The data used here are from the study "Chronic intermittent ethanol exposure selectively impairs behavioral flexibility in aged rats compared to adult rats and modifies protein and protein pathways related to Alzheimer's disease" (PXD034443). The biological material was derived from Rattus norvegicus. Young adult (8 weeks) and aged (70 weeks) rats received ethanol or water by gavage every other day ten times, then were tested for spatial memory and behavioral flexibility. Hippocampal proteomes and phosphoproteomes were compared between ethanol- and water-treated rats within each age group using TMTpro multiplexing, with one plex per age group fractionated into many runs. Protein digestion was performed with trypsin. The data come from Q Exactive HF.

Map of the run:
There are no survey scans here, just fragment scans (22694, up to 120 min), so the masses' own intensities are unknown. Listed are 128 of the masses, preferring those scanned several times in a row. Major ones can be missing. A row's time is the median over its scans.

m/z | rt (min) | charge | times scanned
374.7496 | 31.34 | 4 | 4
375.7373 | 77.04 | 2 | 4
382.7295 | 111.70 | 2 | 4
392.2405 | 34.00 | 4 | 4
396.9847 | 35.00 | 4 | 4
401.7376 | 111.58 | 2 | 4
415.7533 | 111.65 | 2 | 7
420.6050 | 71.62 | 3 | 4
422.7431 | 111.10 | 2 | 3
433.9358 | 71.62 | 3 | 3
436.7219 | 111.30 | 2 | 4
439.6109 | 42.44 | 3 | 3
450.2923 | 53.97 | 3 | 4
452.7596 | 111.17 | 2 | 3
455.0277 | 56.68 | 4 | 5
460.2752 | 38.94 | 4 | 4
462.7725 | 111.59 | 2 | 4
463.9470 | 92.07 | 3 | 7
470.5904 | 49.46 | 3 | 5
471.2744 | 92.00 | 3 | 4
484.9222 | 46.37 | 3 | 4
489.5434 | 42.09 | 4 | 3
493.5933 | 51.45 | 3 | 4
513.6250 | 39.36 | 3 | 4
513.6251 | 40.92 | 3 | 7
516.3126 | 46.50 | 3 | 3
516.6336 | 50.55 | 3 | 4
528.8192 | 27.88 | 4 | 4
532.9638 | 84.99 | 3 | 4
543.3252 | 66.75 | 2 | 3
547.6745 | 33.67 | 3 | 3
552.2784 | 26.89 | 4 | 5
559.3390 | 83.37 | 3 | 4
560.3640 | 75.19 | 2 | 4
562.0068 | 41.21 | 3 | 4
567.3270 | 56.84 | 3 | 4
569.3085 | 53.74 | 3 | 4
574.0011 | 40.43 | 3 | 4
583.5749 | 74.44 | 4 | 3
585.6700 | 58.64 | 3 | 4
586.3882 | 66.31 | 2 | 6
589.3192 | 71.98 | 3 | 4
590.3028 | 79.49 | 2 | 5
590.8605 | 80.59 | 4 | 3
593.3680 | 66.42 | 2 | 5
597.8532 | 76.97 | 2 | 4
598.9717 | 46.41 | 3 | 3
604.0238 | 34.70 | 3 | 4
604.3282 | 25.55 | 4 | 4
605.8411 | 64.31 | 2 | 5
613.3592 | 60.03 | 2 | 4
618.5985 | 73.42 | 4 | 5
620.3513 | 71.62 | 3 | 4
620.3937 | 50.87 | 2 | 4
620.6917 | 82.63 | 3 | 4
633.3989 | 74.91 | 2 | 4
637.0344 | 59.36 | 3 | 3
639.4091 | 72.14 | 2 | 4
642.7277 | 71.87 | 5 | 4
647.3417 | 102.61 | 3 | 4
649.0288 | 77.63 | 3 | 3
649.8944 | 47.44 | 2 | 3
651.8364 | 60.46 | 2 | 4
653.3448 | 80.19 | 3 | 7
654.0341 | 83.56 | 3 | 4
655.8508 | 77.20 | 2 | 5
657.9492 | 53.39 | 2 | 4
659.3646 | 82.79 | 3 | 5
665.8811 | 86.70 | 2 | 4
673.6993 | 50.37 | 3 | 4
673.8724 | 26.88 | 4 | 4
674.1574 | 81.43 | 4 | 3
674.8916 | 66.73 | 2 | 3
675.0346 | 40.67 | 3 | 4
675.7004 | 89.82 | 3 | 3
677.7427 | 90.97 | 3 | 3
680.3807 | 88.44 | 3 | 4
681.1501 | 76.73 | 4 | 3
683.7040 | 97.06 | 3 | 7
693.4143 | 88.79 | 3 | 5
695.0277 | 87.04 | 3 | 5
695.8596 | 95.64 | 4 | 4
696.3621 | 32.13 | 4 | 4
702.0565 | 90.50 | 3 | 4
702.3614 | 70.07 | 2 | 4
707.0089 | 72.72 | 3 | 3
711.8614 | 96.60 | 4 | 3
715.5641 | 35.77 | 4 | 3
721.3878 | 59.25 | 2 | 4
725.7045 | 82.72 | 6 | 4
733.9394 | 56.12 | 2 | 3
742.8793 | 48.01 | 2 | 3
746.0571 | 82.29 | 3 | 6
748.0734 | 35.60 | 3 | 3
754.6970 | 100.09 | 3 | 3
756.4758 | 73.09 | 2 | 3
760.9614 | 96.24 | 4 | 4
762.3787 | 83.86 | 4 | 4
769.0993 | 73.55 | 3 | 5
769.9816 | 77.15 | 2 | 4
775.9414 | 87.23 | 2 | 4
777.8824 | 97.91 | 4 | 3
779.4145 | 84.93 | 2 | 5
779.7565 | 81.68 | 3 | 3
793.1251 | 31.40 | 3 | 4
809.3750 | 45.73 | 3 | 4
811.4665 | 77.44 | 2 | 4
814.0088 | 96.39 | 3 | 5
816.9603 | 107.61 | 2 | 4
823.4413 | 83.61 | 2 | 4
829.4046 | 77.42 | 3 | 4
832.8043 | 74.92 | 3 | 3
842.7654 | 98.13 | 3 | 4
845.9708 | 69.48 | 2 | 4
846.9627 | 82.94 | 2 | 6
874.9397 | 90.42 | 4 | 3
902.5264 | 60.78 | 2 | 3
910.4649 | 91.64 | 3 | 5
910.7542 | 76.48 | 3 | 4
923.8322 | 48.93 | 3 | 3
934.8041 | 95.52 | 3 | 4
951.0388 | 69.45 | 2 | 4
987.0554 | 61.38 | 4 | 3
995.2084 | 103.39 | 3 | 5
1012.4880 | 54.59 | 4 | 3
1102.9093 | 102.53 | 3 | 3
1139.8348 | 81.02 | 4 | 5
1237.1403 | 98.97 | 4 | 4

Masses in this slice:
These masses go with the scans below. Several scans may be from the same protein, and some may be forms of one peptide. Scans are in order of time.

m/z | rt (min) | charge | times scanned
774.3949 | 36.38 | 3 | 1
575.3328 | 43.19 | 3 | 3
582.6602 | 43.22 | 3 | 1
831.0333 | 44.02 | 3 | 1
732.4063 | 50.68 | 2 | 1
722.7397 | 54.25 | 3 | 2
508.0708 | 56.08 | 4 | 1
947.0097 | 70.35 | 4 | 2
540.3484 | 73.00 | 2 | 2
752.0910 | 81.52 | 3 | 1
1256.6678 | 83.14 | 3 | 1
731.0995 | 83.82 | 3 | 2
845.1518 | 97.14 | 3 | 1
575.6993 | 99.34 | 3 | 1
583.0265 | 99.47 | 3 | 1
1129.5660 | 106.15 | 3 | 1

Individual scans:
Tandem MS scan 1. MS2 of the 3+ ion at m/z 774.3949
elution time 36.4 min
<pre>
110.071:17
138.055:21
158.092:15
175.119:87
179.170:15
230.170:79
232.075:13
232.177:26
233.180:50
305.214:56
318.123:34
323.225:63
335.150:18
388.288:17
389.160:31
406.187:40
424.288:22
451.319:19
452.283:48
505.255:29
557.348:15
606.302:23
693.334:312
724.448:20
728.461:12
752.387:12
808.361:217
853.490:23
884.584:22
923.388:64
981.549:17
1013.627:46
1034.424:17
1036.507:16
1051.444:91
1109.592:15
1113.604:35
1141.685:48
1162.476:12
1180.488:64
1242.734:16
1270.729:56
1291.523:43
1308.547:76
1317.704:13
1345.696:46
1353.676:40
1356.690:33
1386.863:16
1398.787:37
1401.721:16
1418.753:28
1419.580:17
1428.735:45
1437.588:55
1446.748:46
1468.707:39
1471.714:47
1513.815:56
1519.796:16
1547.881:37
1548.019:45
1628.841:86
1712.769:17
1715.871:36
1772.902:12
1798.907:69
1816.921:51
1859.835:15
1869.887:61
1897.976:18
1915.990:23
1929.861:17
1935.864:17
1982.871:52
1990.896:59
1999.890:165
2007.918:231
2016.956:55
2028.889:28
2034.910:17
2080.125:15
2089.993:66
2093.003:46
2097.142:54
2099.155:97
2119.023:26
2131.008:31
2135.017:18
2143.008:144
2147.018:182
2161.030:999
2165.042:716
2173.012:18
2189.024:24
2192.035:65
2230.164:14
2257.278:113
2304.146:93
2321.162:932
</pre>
Annotated peaks:
175.119,y1+ +R
335.150,y2+ +C(+57.02)
406.187,y3+ +A
505.255,y4+ +V
606.302,y5+ +T
693.334,y6+ +S
808.361,y7+ +D
923.388,y8+ +D
1051.444,y9+ +Q
1180.488,y10+ +E
1308.547,y11+ +Q
1437.588,y12+ +E
1869.887,y13+ +K(+304.21)
452.283,b1+ +(+304.21)-F
884.584,b2+ +K(+304.21)
1013.627,b3+ +E
1141.685,b4+ +Q
1270.729,b5+ +E
1398.787,b6+ +Q
1513.815,b7+ +D
1628.841,b8+ +D
1715.871,b9+ +S
1816.921,b10+ +T
1915.990,b11+ +V
158.092,y1-NH3+
318.123,y2-NH3+
389.160,y3-NH3+
1034.424,y9-NH3+
1162.476,y10-H2O+
1291.523,y11-NH3+
1419.580,y12-H2O+
1798.907,b10-H2O+
1897.976,b11-H2O+
424.288,a1+
1242.734,a5+
2321.162,precursor+
305.214,cleaved tag
Candidate sequences:
1) (+304.21)-FK(+304.21)EQEQDDSTVAC(+57.02)R (prob. 99%)

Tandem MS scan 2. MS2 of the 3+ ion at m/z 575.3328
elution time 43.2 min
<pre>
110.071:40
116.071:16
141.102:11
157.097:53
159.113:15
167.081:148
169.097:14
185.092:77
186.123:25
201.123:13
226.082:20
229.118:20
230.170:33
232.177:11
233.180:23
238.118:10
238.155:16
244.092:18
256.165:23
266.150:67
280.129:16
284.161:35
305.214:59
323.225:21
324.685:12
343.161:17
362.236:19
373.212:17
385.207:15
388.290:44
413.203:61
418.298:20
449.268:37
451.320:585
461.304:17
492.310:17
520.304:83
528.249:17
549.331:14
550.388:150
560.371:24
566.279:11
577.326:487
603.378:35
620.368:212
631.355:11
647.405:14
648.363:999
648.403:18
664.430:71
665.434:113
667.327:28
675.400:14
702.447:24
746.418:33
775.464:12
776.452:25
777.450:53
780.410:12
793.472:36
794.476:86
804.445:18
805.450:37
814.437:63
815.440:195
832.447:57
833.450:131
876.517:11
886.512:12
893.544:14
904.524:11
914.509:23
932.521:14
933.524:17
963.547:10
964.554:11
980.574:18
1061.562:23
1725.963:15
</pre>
Annotated peaks:
451.320,y1+ +K(+304.21)
550.388,y2+ +V
664.430,y3+ +N
793.472,y4+ +E
362.236,b1+ +(+304.21)-G
449.268,b2+ +S
520.304,b3+ +A
577.326,b4+ +G
648.363,b5+ +A
832.447,b7+ +PS
647.405,y3-NH3+
775.464,y4-H2O+
776.452,y4-NH3+
814.437,b7-H2O+
492.310,a3+
549.331,a4+
620.368,a5+
141.102,internal AP-CO
157.097,internal PS-CO
167.081,internal PS-H2O
169.097,internal AP
185.092,internal PS
201.123,internal VE-CO
226.082,internal EN-H2O
229.118,internal VE
244.092,internal EN
266.150,internal PSV-H2O
284.161,internal PSV
343.161,internal VEN
413.203,internal PSVE
305.214,cleaved tag
Candidate sequences:
1) (+304.21)-GSAGAPSVENVK(+304.21) (prob. 99%)

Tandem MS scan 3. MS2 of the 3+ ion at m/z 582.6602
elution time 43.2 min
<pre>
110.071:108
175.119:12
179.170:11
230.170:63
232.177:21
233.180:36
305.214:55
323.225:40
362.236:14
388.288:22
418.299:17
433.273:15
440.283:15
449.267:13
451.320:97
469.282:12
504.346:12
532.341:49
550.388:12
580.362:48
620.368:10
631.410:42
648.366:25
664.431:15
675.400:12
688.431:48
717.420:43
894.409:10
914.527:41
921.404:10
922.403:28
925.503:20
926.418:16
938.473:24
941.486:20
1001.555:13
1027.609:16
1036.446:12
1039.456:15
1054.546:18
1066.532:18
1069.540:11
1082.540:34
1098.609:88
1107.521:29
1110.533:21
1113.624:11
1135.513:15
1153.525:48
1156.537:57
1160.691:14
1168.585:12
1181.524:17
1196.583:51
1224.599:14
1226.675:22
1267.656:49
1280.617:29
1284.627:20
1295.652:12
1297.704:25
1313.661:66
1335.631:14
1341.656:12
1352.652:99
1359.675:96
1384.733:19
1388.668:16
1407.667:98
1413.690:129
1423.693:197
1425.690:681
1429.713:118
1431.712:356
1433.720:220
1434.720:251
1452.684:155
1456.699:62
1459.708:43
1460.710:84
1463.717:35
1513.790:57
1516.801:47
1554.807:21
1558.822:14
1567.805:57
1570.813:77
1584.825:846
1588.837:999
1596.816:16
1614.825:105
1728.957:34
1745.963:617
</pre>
Annotated peaks:
451.320,y1+ +K(+304.21)
550.388,y2+ +V
664.431,y3+ +N
914.527,y5+ +VE(+21.98)
1001.555,y6+ +S
1098.609,y7+ +P
1226.675,y9+ +GA
1297.704,y10+ +A
1384.733,y11+ +S
362.236,b1+ +(+304.21)-G
449.267,b2+ +S
648.366,b5+ +AGA
1082.540,b9+
1196.583,b10+ +N
1295.652,b11+ +V
620.368,a5+
1054.546,a9+
1168.585,a10+
1267.656,a11+
1745.963,precursor+
305.214,cleaved tag
Candidate sequences:
1) (+304.21)-GSAGAPSVENVK(+304.21) + a sodium ion in place of a proton (+21.982 Da) (site open) (prob. 40%)

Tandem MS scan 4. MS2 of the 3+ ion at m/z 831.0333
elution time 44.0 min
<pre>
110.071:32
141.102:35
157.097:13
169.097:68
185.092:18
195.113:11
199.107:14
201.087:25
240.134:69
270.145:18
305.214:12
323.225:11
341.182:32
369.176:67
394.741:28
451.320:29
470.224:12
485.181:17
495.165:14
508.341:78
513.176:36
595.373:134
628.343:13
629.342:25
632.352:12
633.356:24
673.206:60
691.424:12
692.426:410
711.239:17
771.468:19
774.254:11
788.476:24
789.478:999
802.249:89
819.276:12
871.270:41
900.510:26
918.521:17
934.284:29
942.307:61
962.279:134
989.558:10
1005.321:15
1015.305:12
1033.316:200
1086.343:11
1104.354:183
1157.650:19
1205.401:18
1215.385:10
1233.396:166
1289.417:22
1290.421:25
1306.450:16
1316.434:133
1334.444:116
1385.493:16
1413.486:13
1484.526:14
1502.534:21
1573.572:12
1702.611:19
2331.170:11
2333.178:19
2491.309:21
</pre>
Annotated peaks:
451.320,y1+ +K(+304.21)
508.341,y2+ +G
595.373,y3+ +S
692.426,y4+ +P
789.478,y5+ +P
918.521,y6+ +E
989.558,y7+ +A
1157.650,y9+ +PA
513.176,b4+
673.206,b5+ +C(+57.02)
802.249,b6+ +E
962.279,b7+ +C(+57.02)
1033.316,b8+ +A
1104.354,b9+ +A
1233.396,b10+ +E
1334.444,b11+ +T
1502.534,b13+ +PA
1573.572,b14+ +A
1702.611,b15+ +E
771.468,y5-H2O+
900.510,y6-H2O+
495.165,b4-H2O+
1015.305,b8-H2O+
1086.343,b9-H2O+
1215.385,b10-H2O+
1316.434,b11-H2O+
1413.486,b12-H2O+
1484.526,b13-H2O+
485.181,a4+
774.254,a6+
934.284,a7+
1005.321,a8+
1205.401,a10+
1306.450,a11+
141.102,internal PA-CO
157.097,internal PS-CO
169.097,internal PA
185.092,internal PS
195.113,internal PP
199.107,internal TP
201.087,internal AE
240.134,internal PAA
270.145,internal TPA
341.182,internal TPAA
369.176,internal PAAE
110.071,Imm-H
305.214,cleaved tag
Candidate sequences:
1) (+42.01)-MDSHC(+57.02)EC(+57.02)AAETPAAEPPSGK(+304.21) (prob. 99%)

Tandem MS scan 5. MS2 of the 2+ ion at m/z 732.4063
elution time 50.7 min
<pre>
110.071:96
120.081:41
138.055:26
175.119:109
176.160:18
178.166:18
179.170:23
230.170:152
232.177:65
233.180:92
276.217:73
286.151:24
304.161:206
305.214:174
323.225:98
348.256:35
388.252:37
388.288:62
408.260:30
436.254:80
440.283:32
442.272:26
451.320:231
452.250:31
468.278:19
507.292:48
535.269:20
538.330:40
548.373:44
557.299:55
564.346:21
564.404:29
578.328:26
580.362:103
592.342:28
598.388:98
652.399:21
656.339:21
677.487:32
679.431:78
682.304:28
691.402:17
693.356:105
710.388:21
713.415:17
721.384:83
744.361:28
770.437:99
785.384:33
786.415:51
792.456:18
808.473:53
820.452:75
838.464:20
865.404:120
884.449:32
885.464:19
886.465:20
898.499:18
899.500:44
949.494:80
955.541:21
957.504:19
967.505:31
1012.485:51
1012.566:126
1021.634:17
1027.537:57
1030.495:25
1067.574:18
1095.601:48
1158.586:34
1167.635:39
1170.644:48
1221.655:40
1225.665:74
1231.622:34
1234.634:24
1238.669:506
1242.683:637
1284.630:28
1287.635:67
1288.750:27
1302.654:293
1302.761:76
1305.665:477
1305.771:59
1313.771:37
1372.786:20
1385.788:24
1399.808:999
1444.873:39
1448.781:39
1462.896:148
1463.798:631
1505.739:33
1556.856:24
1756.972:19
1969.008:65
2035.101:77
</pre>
Annotated peaks:
451.320,y1+ +K(+304.21)
580.362,y2+ +E
679.431,y3+ +V
808.473,y4+ +E
955.541,y5+ +F
1012.566,y6+ +G
452.250,b1+ +(+304.21)-M(+15.99)
656.339,b3+ +GF
785.384,b4+ +E
884.449,b5+ +V
592.342,b3-CH4SO+
721.384,b4-CH4SO+
820.452,b5-CH4SO+
949.494,b6-CH4SO+
1463.798,precursor+
120.081,Imm-F
305.214,cleaved tag
Candidate sequences:
1) (+304.21)-M(+15.99)GFEVEK(+304.21) (prob. 90%)

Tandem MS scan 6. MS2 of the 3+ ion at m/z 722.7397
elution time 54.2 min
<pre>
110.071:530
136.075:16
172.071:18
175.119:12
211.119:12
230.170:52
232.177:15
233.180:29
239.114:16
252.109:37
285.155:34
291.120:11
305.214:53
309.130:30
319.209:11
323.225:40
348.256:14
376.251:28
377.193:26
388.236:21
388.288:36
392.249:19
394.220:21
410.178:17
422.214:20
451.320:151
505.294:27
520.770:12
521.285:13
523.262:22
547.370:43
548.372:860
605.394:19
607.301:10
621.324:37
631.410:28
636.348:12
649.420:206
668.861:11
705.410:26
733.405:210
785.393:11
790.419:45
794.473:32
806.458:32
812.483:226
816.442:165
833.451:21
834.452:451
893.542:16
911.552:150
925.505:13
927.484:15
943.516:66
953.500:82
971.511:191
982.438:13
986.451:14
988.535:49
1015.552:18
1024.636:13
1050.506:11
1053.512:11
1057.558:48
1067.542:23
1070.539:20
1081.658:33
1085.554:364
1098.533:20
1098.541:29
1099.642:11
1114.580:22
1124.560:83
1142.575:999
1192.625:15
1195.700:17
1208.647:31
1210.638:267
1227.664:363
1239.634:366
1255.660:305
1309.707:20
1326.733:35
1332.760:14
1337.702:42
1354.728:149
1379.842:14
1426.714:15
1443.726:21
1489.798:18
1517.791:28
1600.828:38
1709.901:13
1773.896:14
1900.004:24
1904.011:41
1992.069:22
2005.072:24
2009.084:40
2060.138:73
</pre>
Annotated peaks:
451.320,y1+ +K(+304.21)
548.372,y2+ +P
649.420,y3+ +T
812.483,y4+ +Y
911.552,y5+ +V
1024.636,y6+ +I
1081.658,y7+ +G
1195.700,y8+ +N
1332.760,y9+ +H
376.251,b1+ +(+304.21)-A
505.294,b2+ +E
733.405,b4+ +DI
834.452,b5+ +T
971.511,b6+ +H
1085.554,b7+ +N
1142.575,b8+ +G
1255.660,b9+ +I
1354.728,b10+ +V
1517.791,b11+ +Y
631.410,y3-H2O+
794.473,y4-H2O+
893.542,y5-H2O+
816.442,b5-H2O+
953.500,b6-H2O+
1067.542,b7-H2O+
1124.560,b8-H2O+
1337.702,b10-NH3+
668.861,b10-H2O++
1600.828,b12-H2O+
348.256,a1+
705.410,a4+
806.458,a5+
943.516,a6+
1057.558,a7+
1114.580,a8+
1227.664,a9+
1326.733,a10+
1489.798,a11+
172.071,internal NG
211.119,internal TH-CO
239.114,internal TH
252.109,internal HN
285.155,internal NGI
309.130,internal HNG
410.178,internal THNG
422.214,internal HNGI
110.071,Imm-H
136.075,Imm-Y
305.214,cleaved tag
Candidate sequences:
1) (+304.21)-AEDITHNGIVYTPK(+304.21) (prob. 99%)

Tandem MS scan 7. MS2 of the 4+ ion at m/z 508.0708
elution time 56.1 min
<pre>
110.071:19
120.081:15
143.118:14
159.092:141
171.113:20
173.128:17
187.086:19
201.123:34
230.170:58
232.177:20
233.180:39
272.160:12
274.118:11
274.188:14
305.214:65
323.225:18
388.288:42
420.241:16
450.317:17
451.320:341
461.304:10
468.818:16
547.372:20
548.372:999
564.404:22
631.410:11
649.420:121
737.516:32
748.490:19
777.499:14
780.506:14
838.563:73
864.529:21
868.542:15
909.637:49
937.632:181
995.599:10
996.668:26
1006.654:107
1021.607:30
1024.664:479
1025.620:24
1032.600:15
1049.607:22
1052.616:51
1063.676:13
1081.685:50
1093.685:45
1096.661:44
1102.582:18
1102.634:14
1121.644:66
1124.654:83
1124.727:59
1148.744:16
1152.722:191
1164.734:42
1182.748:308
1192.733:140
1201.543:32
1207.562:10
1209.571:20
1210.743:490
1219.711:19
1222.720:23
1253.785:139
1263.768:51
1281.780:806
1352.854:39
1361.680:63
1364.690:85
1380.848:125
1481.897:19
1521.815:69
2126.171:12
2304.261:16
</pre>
Annotated peaks:
451.320,y1+ +K(+304.21)
548.372,y2+ +P
649.420,y3+ +T
748.490,y4+ +V
737.516,b1+ +(+304.21)-K(+304.21)
838.563,b2+ +T
937.632,b3+ +V
1024.664,b4+ +S
1210.743,b5+ +W
1281.780,b6+ +A
1380.848,b7+ +V
1481.897,b8+ +T
631.410,y3-H2O+
1006.654,b4-H2O+
1192.733,b5-H2O+
1263.768,b6-H2O+
909.637,a3+
996.668,a4+
1182.748,a5+
1253.785,a6+
1352.854,a7+
143.118,internal AV-CO
171.113,internal AV
173.128,internal TV-CO
201.123,internal TV
272.160,internal AVT
274.118,internal SW
159.092,Imm-W
305.214,cleaved tag
Candidate sequences:
1) (+304.21)-K(+304.21)TVSWAVTPK(+304.21) (prob. 99%)

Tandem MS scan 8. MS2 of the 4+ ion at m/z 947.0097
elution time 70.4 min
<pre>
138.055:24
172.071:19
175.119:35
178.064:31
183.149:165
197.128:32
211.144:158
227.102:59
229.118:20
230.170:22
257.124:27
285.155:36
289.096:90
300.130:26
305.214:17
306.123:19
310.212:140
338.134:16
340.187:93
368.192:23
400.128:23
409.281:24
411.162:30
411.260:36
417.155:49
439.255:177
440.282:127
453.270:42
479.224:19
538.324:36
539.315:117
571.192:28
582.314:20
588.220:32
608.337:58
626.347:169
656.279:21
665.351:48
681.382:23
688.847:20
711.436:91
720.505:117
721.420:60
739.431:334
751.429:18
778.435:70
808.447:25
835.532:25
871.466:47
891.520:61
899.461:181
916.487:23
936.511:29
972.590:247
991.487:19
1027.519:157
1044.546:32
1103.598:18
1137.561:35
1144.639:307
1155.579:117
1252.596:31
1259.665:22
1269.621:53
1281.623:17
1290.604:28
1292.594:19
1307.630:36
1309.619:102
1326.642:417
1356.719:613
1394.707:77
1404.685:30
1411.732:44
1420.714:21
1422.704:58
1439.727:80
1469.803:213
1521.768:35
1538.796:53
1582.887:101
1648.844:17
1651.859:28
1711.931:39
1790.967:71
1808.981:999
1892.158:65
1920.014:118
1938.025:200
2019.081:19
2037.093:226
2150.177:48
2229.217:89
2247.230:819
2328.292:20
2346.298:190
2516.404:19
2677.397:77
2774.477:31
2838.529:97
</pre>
Annotated peaks:
175.119,y1+ +R
720.505,y3+ +LK(+304.21)
835.532,y4+ +D
972.590,y5+ +H
1144.639,y7+ +GD
1259.665,y8+ +D
1356.719,y9+ +P
1469.803,y10+ +L
1582.887,y11+ +I
1711.931,y12+ +E
1808.981,y13+ +P
1938.025,y14+ +E
2037.093,y15+ +V
2150.177,y16+ +I
2247.230,y17+ +P
2346.298,y18+ +V
2516.404,y20+ +GI
539.315,b2+ +(+304.21)-YA
626.347,b3+ +S
739.431,b4+ +I
899.461,b5+ +C(+57.02)
1027.519,b6+ +Q
1155.579,b7+ +Q
1269.621,b8+ +N
1326.642,b9+ +G
1439.727,b10+ +I
1538.796,b11+ +V
1790.967,y13-H2O+
1920.014,y14-H2O+
2019.081,y15-H2O+
2229.217,y17-H2O+
2328.292,y18-H2O+
608.337,b3-H2O+
721.420,b4-H2O+
1137.561,b7-H2O+
1252.596,b8-NH3+
1309.619,b9-NH3+
1422.704,b10-NH3+
1521.768,b11-NH3+
440.282,a1+
711.436,a4+
871.466,a5+
1411.732,a10+
172.071,internal NG
183.149,internal PI-CO
197.128,internal VP
211.144,internal PI
227.102,internal EP
229.118,internal VE
257.124,internal QQ
285.155,internal NGI
289.096,internal C(+57.02)Q
300.130,internal QNG
310.212,internal IVP
340.187,internal PEI
409.281,internal VPIV
417.155,internal C(+57.02)QQ
439.255,internal PIVE
453.270,internal PEIL
665.351,internal PIVEPE
305.214,cleaved tag
Candidate sequences:
1) (+304.21)-YASIC(+57.02)QQNGIVPIVEPEILPDGDHDLK(+304.21)R (prob. 99%)

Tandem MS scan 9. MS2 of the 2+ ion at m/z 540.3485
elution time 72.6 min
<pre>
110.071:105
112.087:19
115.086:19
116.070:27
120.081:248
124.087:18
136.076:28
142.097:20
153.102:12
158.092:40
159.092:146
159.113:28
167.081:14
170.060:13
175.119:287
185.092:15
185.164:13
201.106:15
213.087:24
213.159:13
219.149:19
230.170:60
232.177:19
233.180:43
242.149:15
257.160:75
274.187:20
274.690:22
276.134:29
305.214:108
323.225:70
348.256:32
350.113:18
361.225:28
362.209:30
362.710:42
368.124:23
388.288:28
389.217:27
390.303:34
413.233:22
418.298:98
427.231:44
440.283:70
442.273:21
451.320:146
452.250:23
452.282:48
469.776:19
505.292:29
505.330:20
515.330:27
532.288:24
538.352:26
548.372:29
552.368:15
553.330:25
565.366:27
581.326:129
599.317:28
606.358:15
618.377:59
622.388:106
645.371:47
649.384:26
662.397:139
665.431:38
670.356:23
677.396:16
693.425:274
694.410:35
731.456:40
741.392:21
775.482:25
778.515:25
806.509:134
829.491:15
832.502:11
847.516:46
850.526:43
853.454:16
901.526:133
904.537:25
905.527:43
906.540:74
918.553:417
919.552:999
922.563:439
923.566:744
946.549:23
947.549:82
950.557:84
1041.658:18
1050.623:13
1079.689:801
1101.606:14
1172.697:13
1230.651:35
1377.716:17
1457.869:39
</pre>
Annotated peaks:
175.119,y1+ +R
274.187,y2+ +V
515.330,y5+ +GAI
662.397,y6+ +F
418.298,b1+ +(+304.21)-L
565.366,b2+ +F
622.388,b3+ +G
693.425,b4+ +A
806.509,b5+ +I
158.092,y1-NH3+
257.160,y2-NH3+
645.371,y6-NH3+
390.303,a1+
665.431,a4+
778.515,a5+
1079.689,precursor+
112.087,Imm-R-NH3
120.081,Imm-F
305.214,cleaved tag
Candidate sequences:
1) (+304.21)-LFGAIVR (prob. 98%)

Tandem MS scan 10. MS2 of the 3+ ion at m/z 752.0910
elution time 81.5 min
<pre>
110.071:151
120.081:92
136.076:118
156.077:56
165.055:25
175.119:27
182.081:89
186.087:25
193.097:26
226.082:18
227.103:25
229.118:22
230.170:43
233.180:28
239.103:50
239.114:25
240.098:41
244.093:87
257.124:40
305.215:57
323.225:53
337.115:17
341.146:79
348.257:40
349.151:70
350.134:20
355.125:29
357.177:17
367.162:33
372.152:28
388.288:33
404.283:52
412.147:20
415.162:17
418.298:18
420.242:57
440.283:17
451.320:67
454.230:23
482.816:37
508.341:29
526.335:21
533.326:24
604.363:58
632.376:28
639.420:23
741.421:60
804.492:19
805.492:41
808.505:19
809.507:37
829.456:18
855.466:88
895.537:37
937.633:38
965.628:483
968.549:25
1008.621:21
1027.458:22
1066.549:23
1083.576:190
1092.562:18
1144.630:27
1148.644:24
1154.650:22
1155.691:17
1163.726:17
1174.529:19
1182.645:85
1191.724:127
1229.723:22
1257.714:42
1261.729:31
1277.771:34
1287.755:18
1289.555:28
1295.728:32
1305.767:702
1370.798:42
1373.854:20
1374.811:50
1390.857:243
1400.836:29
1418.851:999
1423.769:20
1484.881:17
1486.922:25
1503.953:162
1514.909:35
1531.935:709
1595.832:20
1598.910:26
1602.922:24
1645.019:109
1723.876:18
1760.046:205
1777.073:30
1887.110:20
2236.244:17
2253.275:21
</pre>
Annotated peaks:
182.081,y1+ +Y
239.103,y2+ +G
367.162,y3+ +Q
420.242,b1+ +(+304.21)-D
533.326,b2+ +L
965.628,b3+ +K(+304.21)
1191.724,b5+ +PE
1305.767,b6+ +N
1418.851,b7+ +L
1531.935,b8+ +L
1645.019,b9+ +I
1760.046,b10+ +D
349.151,y3-H2O+
350.134,y3-NH3+
1287.755,b6-H2O+
1400.836,b7-H2O+
1514.909,b8-NH3+
937.633,a3+
1163.726,a5+
1277.771,a6+
1390.857,a7+
186.087,internal QG
226.082,internal EN-H2O
227.103,internal PE
229.118,internal ID
244.093,internal EN
257.124,internal QQ
341.146,internal PEN
357.177,internal ENL
372.152,internal DQQ
454.230,internal PENL
136.076,Imm-Y
305.215,cleaved tag
Candidate sequences:
1) (+304.21)-DLK(+304.21)PENLLIDQQGY (prob. 99%)

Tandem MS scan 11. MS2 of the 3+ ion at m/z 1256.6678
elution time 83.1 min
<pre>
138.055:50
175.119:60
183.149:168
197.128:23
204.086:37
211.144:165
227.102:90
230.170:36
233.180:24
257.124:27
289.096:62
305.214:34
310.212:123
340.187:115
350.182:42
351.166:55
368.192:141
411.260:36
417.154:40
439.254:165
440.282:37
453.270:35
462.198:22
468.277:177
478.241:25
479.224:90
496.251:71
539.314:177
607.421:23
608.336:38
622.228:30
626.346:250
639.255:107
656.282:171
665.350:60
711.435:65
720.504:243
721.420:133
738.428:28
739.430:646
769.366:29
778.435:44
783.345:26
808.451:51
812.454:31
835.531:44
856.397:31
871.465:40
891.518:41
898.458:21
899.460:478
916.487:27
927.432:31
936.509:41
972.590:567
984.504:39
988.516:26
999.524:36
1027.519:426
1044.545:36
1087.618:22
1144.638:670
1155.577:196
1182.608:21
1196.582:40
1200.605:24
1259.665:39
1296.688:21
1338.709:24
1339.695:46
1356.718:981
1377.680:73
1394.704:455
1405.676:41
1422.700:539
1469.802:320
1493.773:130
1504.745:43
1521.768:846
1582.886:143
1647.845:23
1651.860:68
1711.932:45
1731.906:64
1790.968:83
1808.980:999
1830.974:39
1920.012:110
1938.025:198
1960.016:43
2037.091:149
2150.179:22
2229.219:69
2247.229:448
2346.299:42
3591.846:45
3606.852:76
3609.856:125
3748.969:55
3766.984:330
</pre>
Compared with scan 8, the neutral mass is about 17.03 Da lighter. Recurring here: that scan's y11+, y12+, y13+, y14+, y15+, y16+, y17+ and y18+. Shifted by that mass: that scan's b10+ to 1422.700, b11+ to 1521.768.
Annotated peaks:
175.119,y1+ +R
607.421,y2+ +K(+304.21)
720.504,y3+ +L
835.531,y4+ +D
972.590,y5+ +H
1087.618,y6+ +D
1144.638,y7+ +G
1259.665,y8+ +D
1356.718,y9+ +P
1469.802,y10+ +L
1582.886,y11+ +I
1711.932,y12+ +E
1808.980,y13+ +P
1938.025,y14+ +E
2037.091,y15+ +V
2150.179,y16+ +I
2247.229,y17+ +P
2346.299,y18+ +V
468.277,b1+ +(+304.21)-Y
539.314,b2+ +A
626.346,b3+ +S
739.430,b4+ +I
899.460,b5+ +C(+57.02)
1027.519,b6+ +Q
1155.577,b7+ +Q
1422.700,b10+ +N(-17.03)GI
1521.768,b11+ +V
1731.906,b13+ +PI
1830.974,b14+ +V
1960.016,b15+ +E
1338.709,y9-H2O+
1339.695,y9-NH3+
1790.968,y13-H2O+
1920.012,y14-H2O+
2229.219,y17-H2O+
608.336,b3-H2O+
721.420,b4-H2O+
1405.676,b10-NH3+
1504.745,b11-NH3+
440.282,a1+
711.435,a4+
871.465,a5+
999.524,a6+
1394.704,a10+
1493.773,a11+
183.149,internal PI-CO
197.128,internal VP
211.144,internal PI
227.102,internal EP
257.124,internal QQ
289.096,internal C(+57.02)Q
310.212,internal IVP
340.187,internal PEI
417.154,internal C(+57.02)QQ
439.254,internal PIVE
453.270,internal PEIL
665.350,internal PIVEPE
305.214,cleaved tag
Candidate sequences:
1) (+304.21)-YASIC(+57.02)QQN(-17.03)GIVPIVEPEILPDGDHDLK(+304.21)R (prob. 70%)

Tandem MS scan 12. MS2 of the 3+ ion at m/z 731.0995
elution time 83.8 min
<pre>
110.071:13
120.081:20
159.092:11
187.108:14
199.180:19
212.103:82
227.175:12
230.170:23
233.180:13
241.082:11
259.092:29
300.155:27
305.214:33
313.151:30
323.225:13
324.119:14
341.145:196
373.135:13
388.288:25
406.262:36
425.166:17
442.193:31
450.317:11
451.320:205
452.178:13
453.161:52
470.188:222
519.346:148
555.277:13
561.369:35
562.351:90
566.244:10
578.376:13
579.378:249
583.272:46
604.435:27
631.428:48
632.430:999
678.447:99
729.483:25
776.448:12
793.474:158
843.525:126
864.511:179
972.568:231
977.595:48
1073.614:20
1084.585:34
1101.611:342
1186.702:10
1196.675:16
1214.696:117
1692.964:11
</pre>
Annotated peaks:
451.320,y1+ +K(+304.21)
579.378,y2+ +Q
678.447,y3+ +V
793.474,y4+ +D
864.511,y5+ +A
977.595,y6+ +I
406.262,b1+ +(+304.21)-T
519.346,b2+ +I
632.430,b3+ +L
729.483,b4+ +P
843.525,b5+ +N
972.568,b6+ +E
1101.611,b7+ +E
1214.696,b8+ +L
561.369,y2-H2O+
562.351,y2-NH3+
776.448,y4-NH3+
1084.585,b7-NH3+
1196.675,b8-H2O+
604.435,a3+
1073.614,a7+
1186.702,a8+
199.180,internal IL-CO
212.103,internal PN
227.175,internal IL
241.082,internal EE-H2O
259.092,internal EE
300.155,internal IAD
341.145,internal PNE
373.135,internal NEE
470.188,internal PNEE
583.272,internal PNEEL
305.214,cleaved tag
Candidate sequences:
1) (+304.21)-TILPNEELIADVQK(+304.21) (prob. 99%)

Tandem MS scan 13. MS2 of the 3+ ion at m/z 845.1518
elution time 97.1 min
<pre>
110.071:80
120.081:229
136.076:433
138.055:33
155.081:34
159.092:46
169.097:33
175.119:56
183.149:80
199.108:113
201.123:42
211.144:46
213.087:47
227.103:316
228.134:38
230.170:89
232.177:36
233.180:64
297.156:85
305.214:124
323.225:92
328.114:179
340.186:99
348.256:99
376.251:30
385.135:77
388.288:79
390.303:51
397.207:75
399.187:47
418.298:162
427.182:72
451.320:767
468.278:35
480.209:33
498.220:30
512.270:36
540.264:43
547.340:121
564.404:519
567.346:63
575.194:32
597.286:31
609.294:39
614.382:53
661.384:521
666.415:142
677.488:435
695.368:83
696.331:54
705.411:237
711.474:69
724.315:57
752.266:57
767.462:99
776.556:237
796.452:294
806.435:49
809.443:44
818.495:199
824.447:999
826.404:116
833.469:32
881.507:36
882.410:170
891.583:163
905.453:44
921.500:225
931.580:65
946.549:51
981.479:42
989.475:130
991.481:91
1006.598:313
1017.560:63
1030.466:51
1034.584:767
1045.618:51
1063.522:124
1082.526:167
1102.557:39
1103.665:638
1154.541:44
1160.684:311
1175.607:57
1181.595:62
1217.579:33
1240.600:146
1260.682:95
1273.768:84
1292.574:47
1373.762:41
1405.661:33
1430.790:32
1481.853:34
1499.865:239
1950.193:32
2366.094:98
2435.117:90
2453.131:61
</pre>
Annotated peaks:
451.320,y1+ +K(+304.21)
564.404,y2+ +L
677.488,y3+ +L
776.556,y4+ +V
891.583,y5+ +D
1103.665,y7+ +PN(+0.98)
1160.684,y8+ +G
1273.768,y9+ +L
1499.865,y11+ +PE
418.298,b1+ +(+304.21)-L
547.340,b2+ +E
661.384,b3+ +N
824.447,b4+ +Y
921.500,b5+ +P
1034.584,b6+ +I
1260.682,b8+ +PE
1373.762,b9+ +L
1430.790,b10+ +G
1481.853,y11-H2O+
806.435,b4-H2O+
1017.560,b6-NH3+
390.303,a1+
796.452,a4+
155.081,internal GP
183.149,internal PI-CO
199.108,internal PE-CO
211.144,internal PI
213.087,internal PN(+0.98)
227.103,internal PE
328.114,internal PN(+0.98)D
340.186,internal IPE
385.135,internal GPN(+0.98)D
397.207,internal PELG
427.182,internal PN(+0.98)DV
540.264,internal PN(+0.98)DVL
136.076,Imm-Y
305.214,cleaved tag
Candidate sequences:
1) (+304.21)-LENYPIPELGPN(+0.98)DVLLK(+304.21) (prob. 99%)

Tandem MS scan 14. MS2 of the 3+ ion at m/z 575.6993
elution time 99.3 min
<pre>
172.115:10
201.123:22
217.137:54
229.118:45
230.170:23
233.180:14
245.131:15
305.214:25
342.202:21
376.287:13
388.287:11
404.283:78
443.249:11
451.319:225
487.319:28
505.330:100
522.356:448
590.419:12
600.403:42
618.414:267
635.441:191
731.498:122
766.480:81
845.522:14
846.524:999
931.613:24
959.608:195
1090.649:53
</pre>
Annotated peaks:
451.319,y1+ +K(+304.21)
522.356,y2+ +A
635.441,y3+ +I
766.480,y4+ +M
404.283,b1+ +(+304.21)-V
505.330,b2+ +T
618.414,b3+ +L
731.498,b4+ +L
846.524,b5+ +D
959.608,b6+ +I
1090.649,b7+ +M
487.319,b2-H2O+
600.403,b3-H2O+
376.287,a1+
590.419,a3+
931.613,a6+
201.123,internal LD-CO
217.137,internal IM-CO
229.118,internal LD
245.131,internal IM
342.202,internal LLD
443.249,internal TLLD
305.214,cleaved tag
Candidate sequences:
1) (+304.21)-VTLLDIMIAK(+304.21) (prob. 99%)

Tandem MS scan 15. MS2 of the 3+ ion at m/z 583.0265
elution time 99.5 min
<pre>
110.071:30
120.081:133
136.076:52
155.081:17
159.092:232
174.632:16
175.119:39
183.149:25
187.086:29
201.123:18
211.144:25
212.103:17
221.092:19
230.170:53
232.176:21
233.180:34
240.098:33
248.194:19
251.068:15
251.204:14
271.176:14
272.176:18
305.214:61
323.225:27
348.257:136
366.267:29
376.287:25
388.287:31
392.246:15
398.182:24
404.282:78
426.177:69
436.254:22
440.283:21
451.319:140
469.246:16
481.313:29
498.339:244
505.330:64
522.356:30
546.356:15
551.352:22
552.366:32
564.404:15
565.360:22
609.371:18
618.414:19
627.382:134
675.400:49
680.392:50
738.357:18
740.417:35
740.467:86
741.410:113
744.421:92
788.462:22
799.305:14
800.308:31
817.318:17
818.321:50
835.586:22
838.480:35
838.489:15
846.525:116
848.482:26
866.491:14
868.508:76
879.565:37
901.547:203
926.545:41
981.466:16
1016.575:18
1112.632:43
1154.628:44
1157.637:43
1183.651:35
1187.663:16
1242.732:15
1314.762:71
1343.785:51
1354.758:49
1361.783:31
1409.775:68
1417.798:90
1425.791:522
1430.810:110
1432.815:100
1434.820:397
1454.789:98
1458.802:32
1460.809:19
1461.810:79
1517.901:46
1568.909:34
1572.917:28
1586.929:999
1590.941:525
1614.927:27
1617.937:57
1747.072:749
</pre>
Annotated peaks:
451.319,y1+ +K(+304.21)
522.356,y2+ +A
879.565,y5+ +IMI
440.283,y5++
1016.575,y6+ +D(+21.98)
1242.732,y8+ +LL
1343.785,y9+ +T
404.282,b1+ +(+304.21)-V
505.330,b2+ +T
618.414,b3+ +L
868.508,b5+ +LD(+21.98)
1112.632,b7+ +IM
376.287,a1+
1747.072,precursor+
305.214,cleaved tag
Candidate sequences:
1) (+304.21)-VTLLDIMIAK(+304.21) + a sodium ion in place of a proton (+21.982 Da) (site open) (prob. 40%)

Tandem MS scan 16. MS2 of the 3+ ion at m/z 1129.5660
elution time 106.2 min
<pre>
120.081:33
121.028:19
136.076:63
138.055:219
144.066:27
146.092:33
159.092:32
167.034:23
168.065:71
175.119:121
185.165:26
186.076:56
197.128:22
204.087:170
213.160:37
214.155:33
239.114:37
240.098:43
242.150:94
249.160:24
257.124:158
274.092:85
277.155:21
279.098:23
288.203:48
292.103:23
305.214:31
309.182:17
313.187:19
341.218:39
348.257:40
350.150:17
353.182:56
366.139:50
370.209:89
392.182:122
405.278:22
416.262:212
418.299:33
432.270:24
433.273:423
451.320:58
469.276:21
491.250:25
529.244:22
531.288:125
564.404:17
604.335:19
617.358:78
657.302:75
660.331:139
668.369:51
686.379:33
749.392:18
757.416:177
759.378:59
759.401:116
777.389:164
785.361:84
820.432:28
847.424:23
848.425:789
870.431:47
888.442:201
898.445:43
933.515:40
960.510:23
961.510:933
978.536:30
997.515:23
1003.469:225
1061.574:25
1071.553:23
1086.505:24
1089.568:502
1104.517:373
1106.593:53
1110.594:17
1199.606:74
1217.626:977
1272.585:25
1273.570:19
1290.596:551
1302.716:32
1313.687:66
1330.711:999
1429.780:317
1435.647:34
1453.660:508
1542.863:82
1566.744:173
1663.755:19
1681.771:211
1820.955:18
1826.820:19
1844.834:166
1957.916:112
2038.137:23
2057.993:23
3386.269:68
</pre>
Annotated peaks:
175.119,y1+ +R
288.203,y2+ +L
416.262,y3+ +Q
531.288,y4+ +D
660.331,y5+ +E
759.401,y6+ +V
888.442,y7+ +E
1003.469,y8+ +D
1104.517,y9+ +T
1290.596,y10+ +W
1453.660,y11+ +Y
1566.744,y12+ +I
1681.771,y13+ +D
1844.834,y14+ +Y
1957.916,y15+ +L
433.273,b1+ +(+304.21)-Q
617.358,b3+ +PS
777.389,b4+ +C(+57.02)
848.425,b5+ +A
961.510,b6+ +L
1089.568,b7+ +Q
1217.626,b8+ +Q
1330.711,b9+ +L
1429.780,b10+ +V
1542.863,b11+ +L
1820.955,b13+ +YD
870.431,y7-H2O+
1086.505,y9-H2O+
1272.585,y10-H2O+
1273.570,y10-NH3+
1435.647,y11-H2O+
1663.755,y13-H2O+
1826.820,y14-H2O+
759.378,b4-H2O+
1071.553,b7-H2O+
1199.606,b8-H2O+
1313.687,b9-NH3+
405.278,a1+
749.392,a4+
820.432,a5+
933.515,a6+
1061.574,a7+
1302.716,a9+
185.165,internal LV-CO
213.160,internal LV
214.155,internal LQ-CO
242.150,internal LQ
249.160,internal LY-CO
257.124,internal QQ
277.155,internal LY
279.098,internal YD
313.187,internal ALQ
341.218,internal QLV
350.150,internal YW
370.209,internal LQQ
392.182,internal LYD
469.276,internal QQLV
491.250,internal VLYD
529.244,internal PSC(+57.02)AL
657.302,internal PSC(+57.02)ALQ
136.076,Imm-Y
159.092,Imm-W
305.214,cleaved tag
Candidate sequences:
1) (+304.21)-QPSC(+57.02)ALQQLVLYDIYWTDEVEDQLR (prob. 99%)

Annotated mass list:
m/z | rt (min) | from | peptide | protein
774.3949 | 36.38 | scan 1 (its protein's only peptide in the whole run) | (+304.21)-FK(+304.21)EQEQDDSTVAC(+57.02)R | Kdm3b (rests on one peptide)
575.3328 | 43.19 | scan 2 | (+304.21)-GSAGAPSVENVK(+304.21) | Ppm1a
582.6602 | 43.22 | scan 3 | (+304.21)-GSAGAPSVENVK(+304.21) + a sodium ion in place of a proton (+21.982 Da) (site open) (only a guess) | Ppm1a, if the peptide is right
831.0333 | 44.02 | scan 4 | (+42.01)-MDSHC(+57.02)EC(+57.02)AAETPAAEPPSGK(+304.21) | Amer2
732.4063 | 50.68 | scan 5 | (+304.21)-M(+15.99)GFEVEK(+304.21) | Atxn10
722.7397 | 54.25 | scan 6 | (+304.21)-AEDITHNGIVYTPK(+304.21) | A1m
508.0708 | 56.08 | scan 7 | (+304.21)-K(+304.21)TVSWAVTPK(+304.21) | A1m
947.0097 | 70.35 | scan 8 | (+304.21)-YASIC(+57.02)QQNGIVPIVEPEILPDGDHDLK(+304.21)R | Aldoa (or a close relative)
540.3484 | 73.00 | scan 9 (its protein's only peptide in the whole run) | (+304.21)-LFGAIVR | Btbd1 (rests on one peptide)
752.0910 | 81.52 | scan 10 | (+304.21)-DLK(+304.21)PENLLIDQQGY | Prkaca
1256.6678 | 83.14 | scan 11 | (+304.21)-YASIC(+57.02)QQN(-17.03)GIVPIVEPEILPDGDHDLK(+304.21)R (uncertain) | Aldoa (or a close relative), if the peptide is right
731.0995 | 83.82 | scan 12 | (+304.21)-TILPNEELIADVQK(+304.21) | A1m
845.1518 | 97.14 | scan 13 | (+304.21)-LENYPIPELGPN(+0.98)DVLLK(+304.21) | Sord
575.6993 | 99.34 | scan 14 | (+304.21)-VTLLDIMIAK(+304.21) | Atxn10
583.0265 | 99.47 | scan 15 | (+304.21)-VTLLDIMIAK(+304.21) with a sodium ion in place of a proton (+21.982 Da); the site is not settled (only a guess) | Atxn10, if the peptide is right
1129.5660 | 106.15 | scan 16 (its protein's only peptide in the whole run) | (+304.21)-QPSC(+57.02)ALQQLVLYDIYWTDEVEDQLR | Rnh1 (rests on one peptide)

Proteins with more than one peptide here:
- Scans 5 and 14: 2 peptides of Ataxin-10 (Atxn10, Q9ER24). These scans cover residues 244-253 and 453-459 of its 475 residues. Scan 15 may belong here too.
- Scans 6, 7 and 12: 3 peptides of Alpha-1-macroglobulin (A1m, Q63041). These scans cover residues 543-556, 645-658 and 868-877 of its 1500 residues.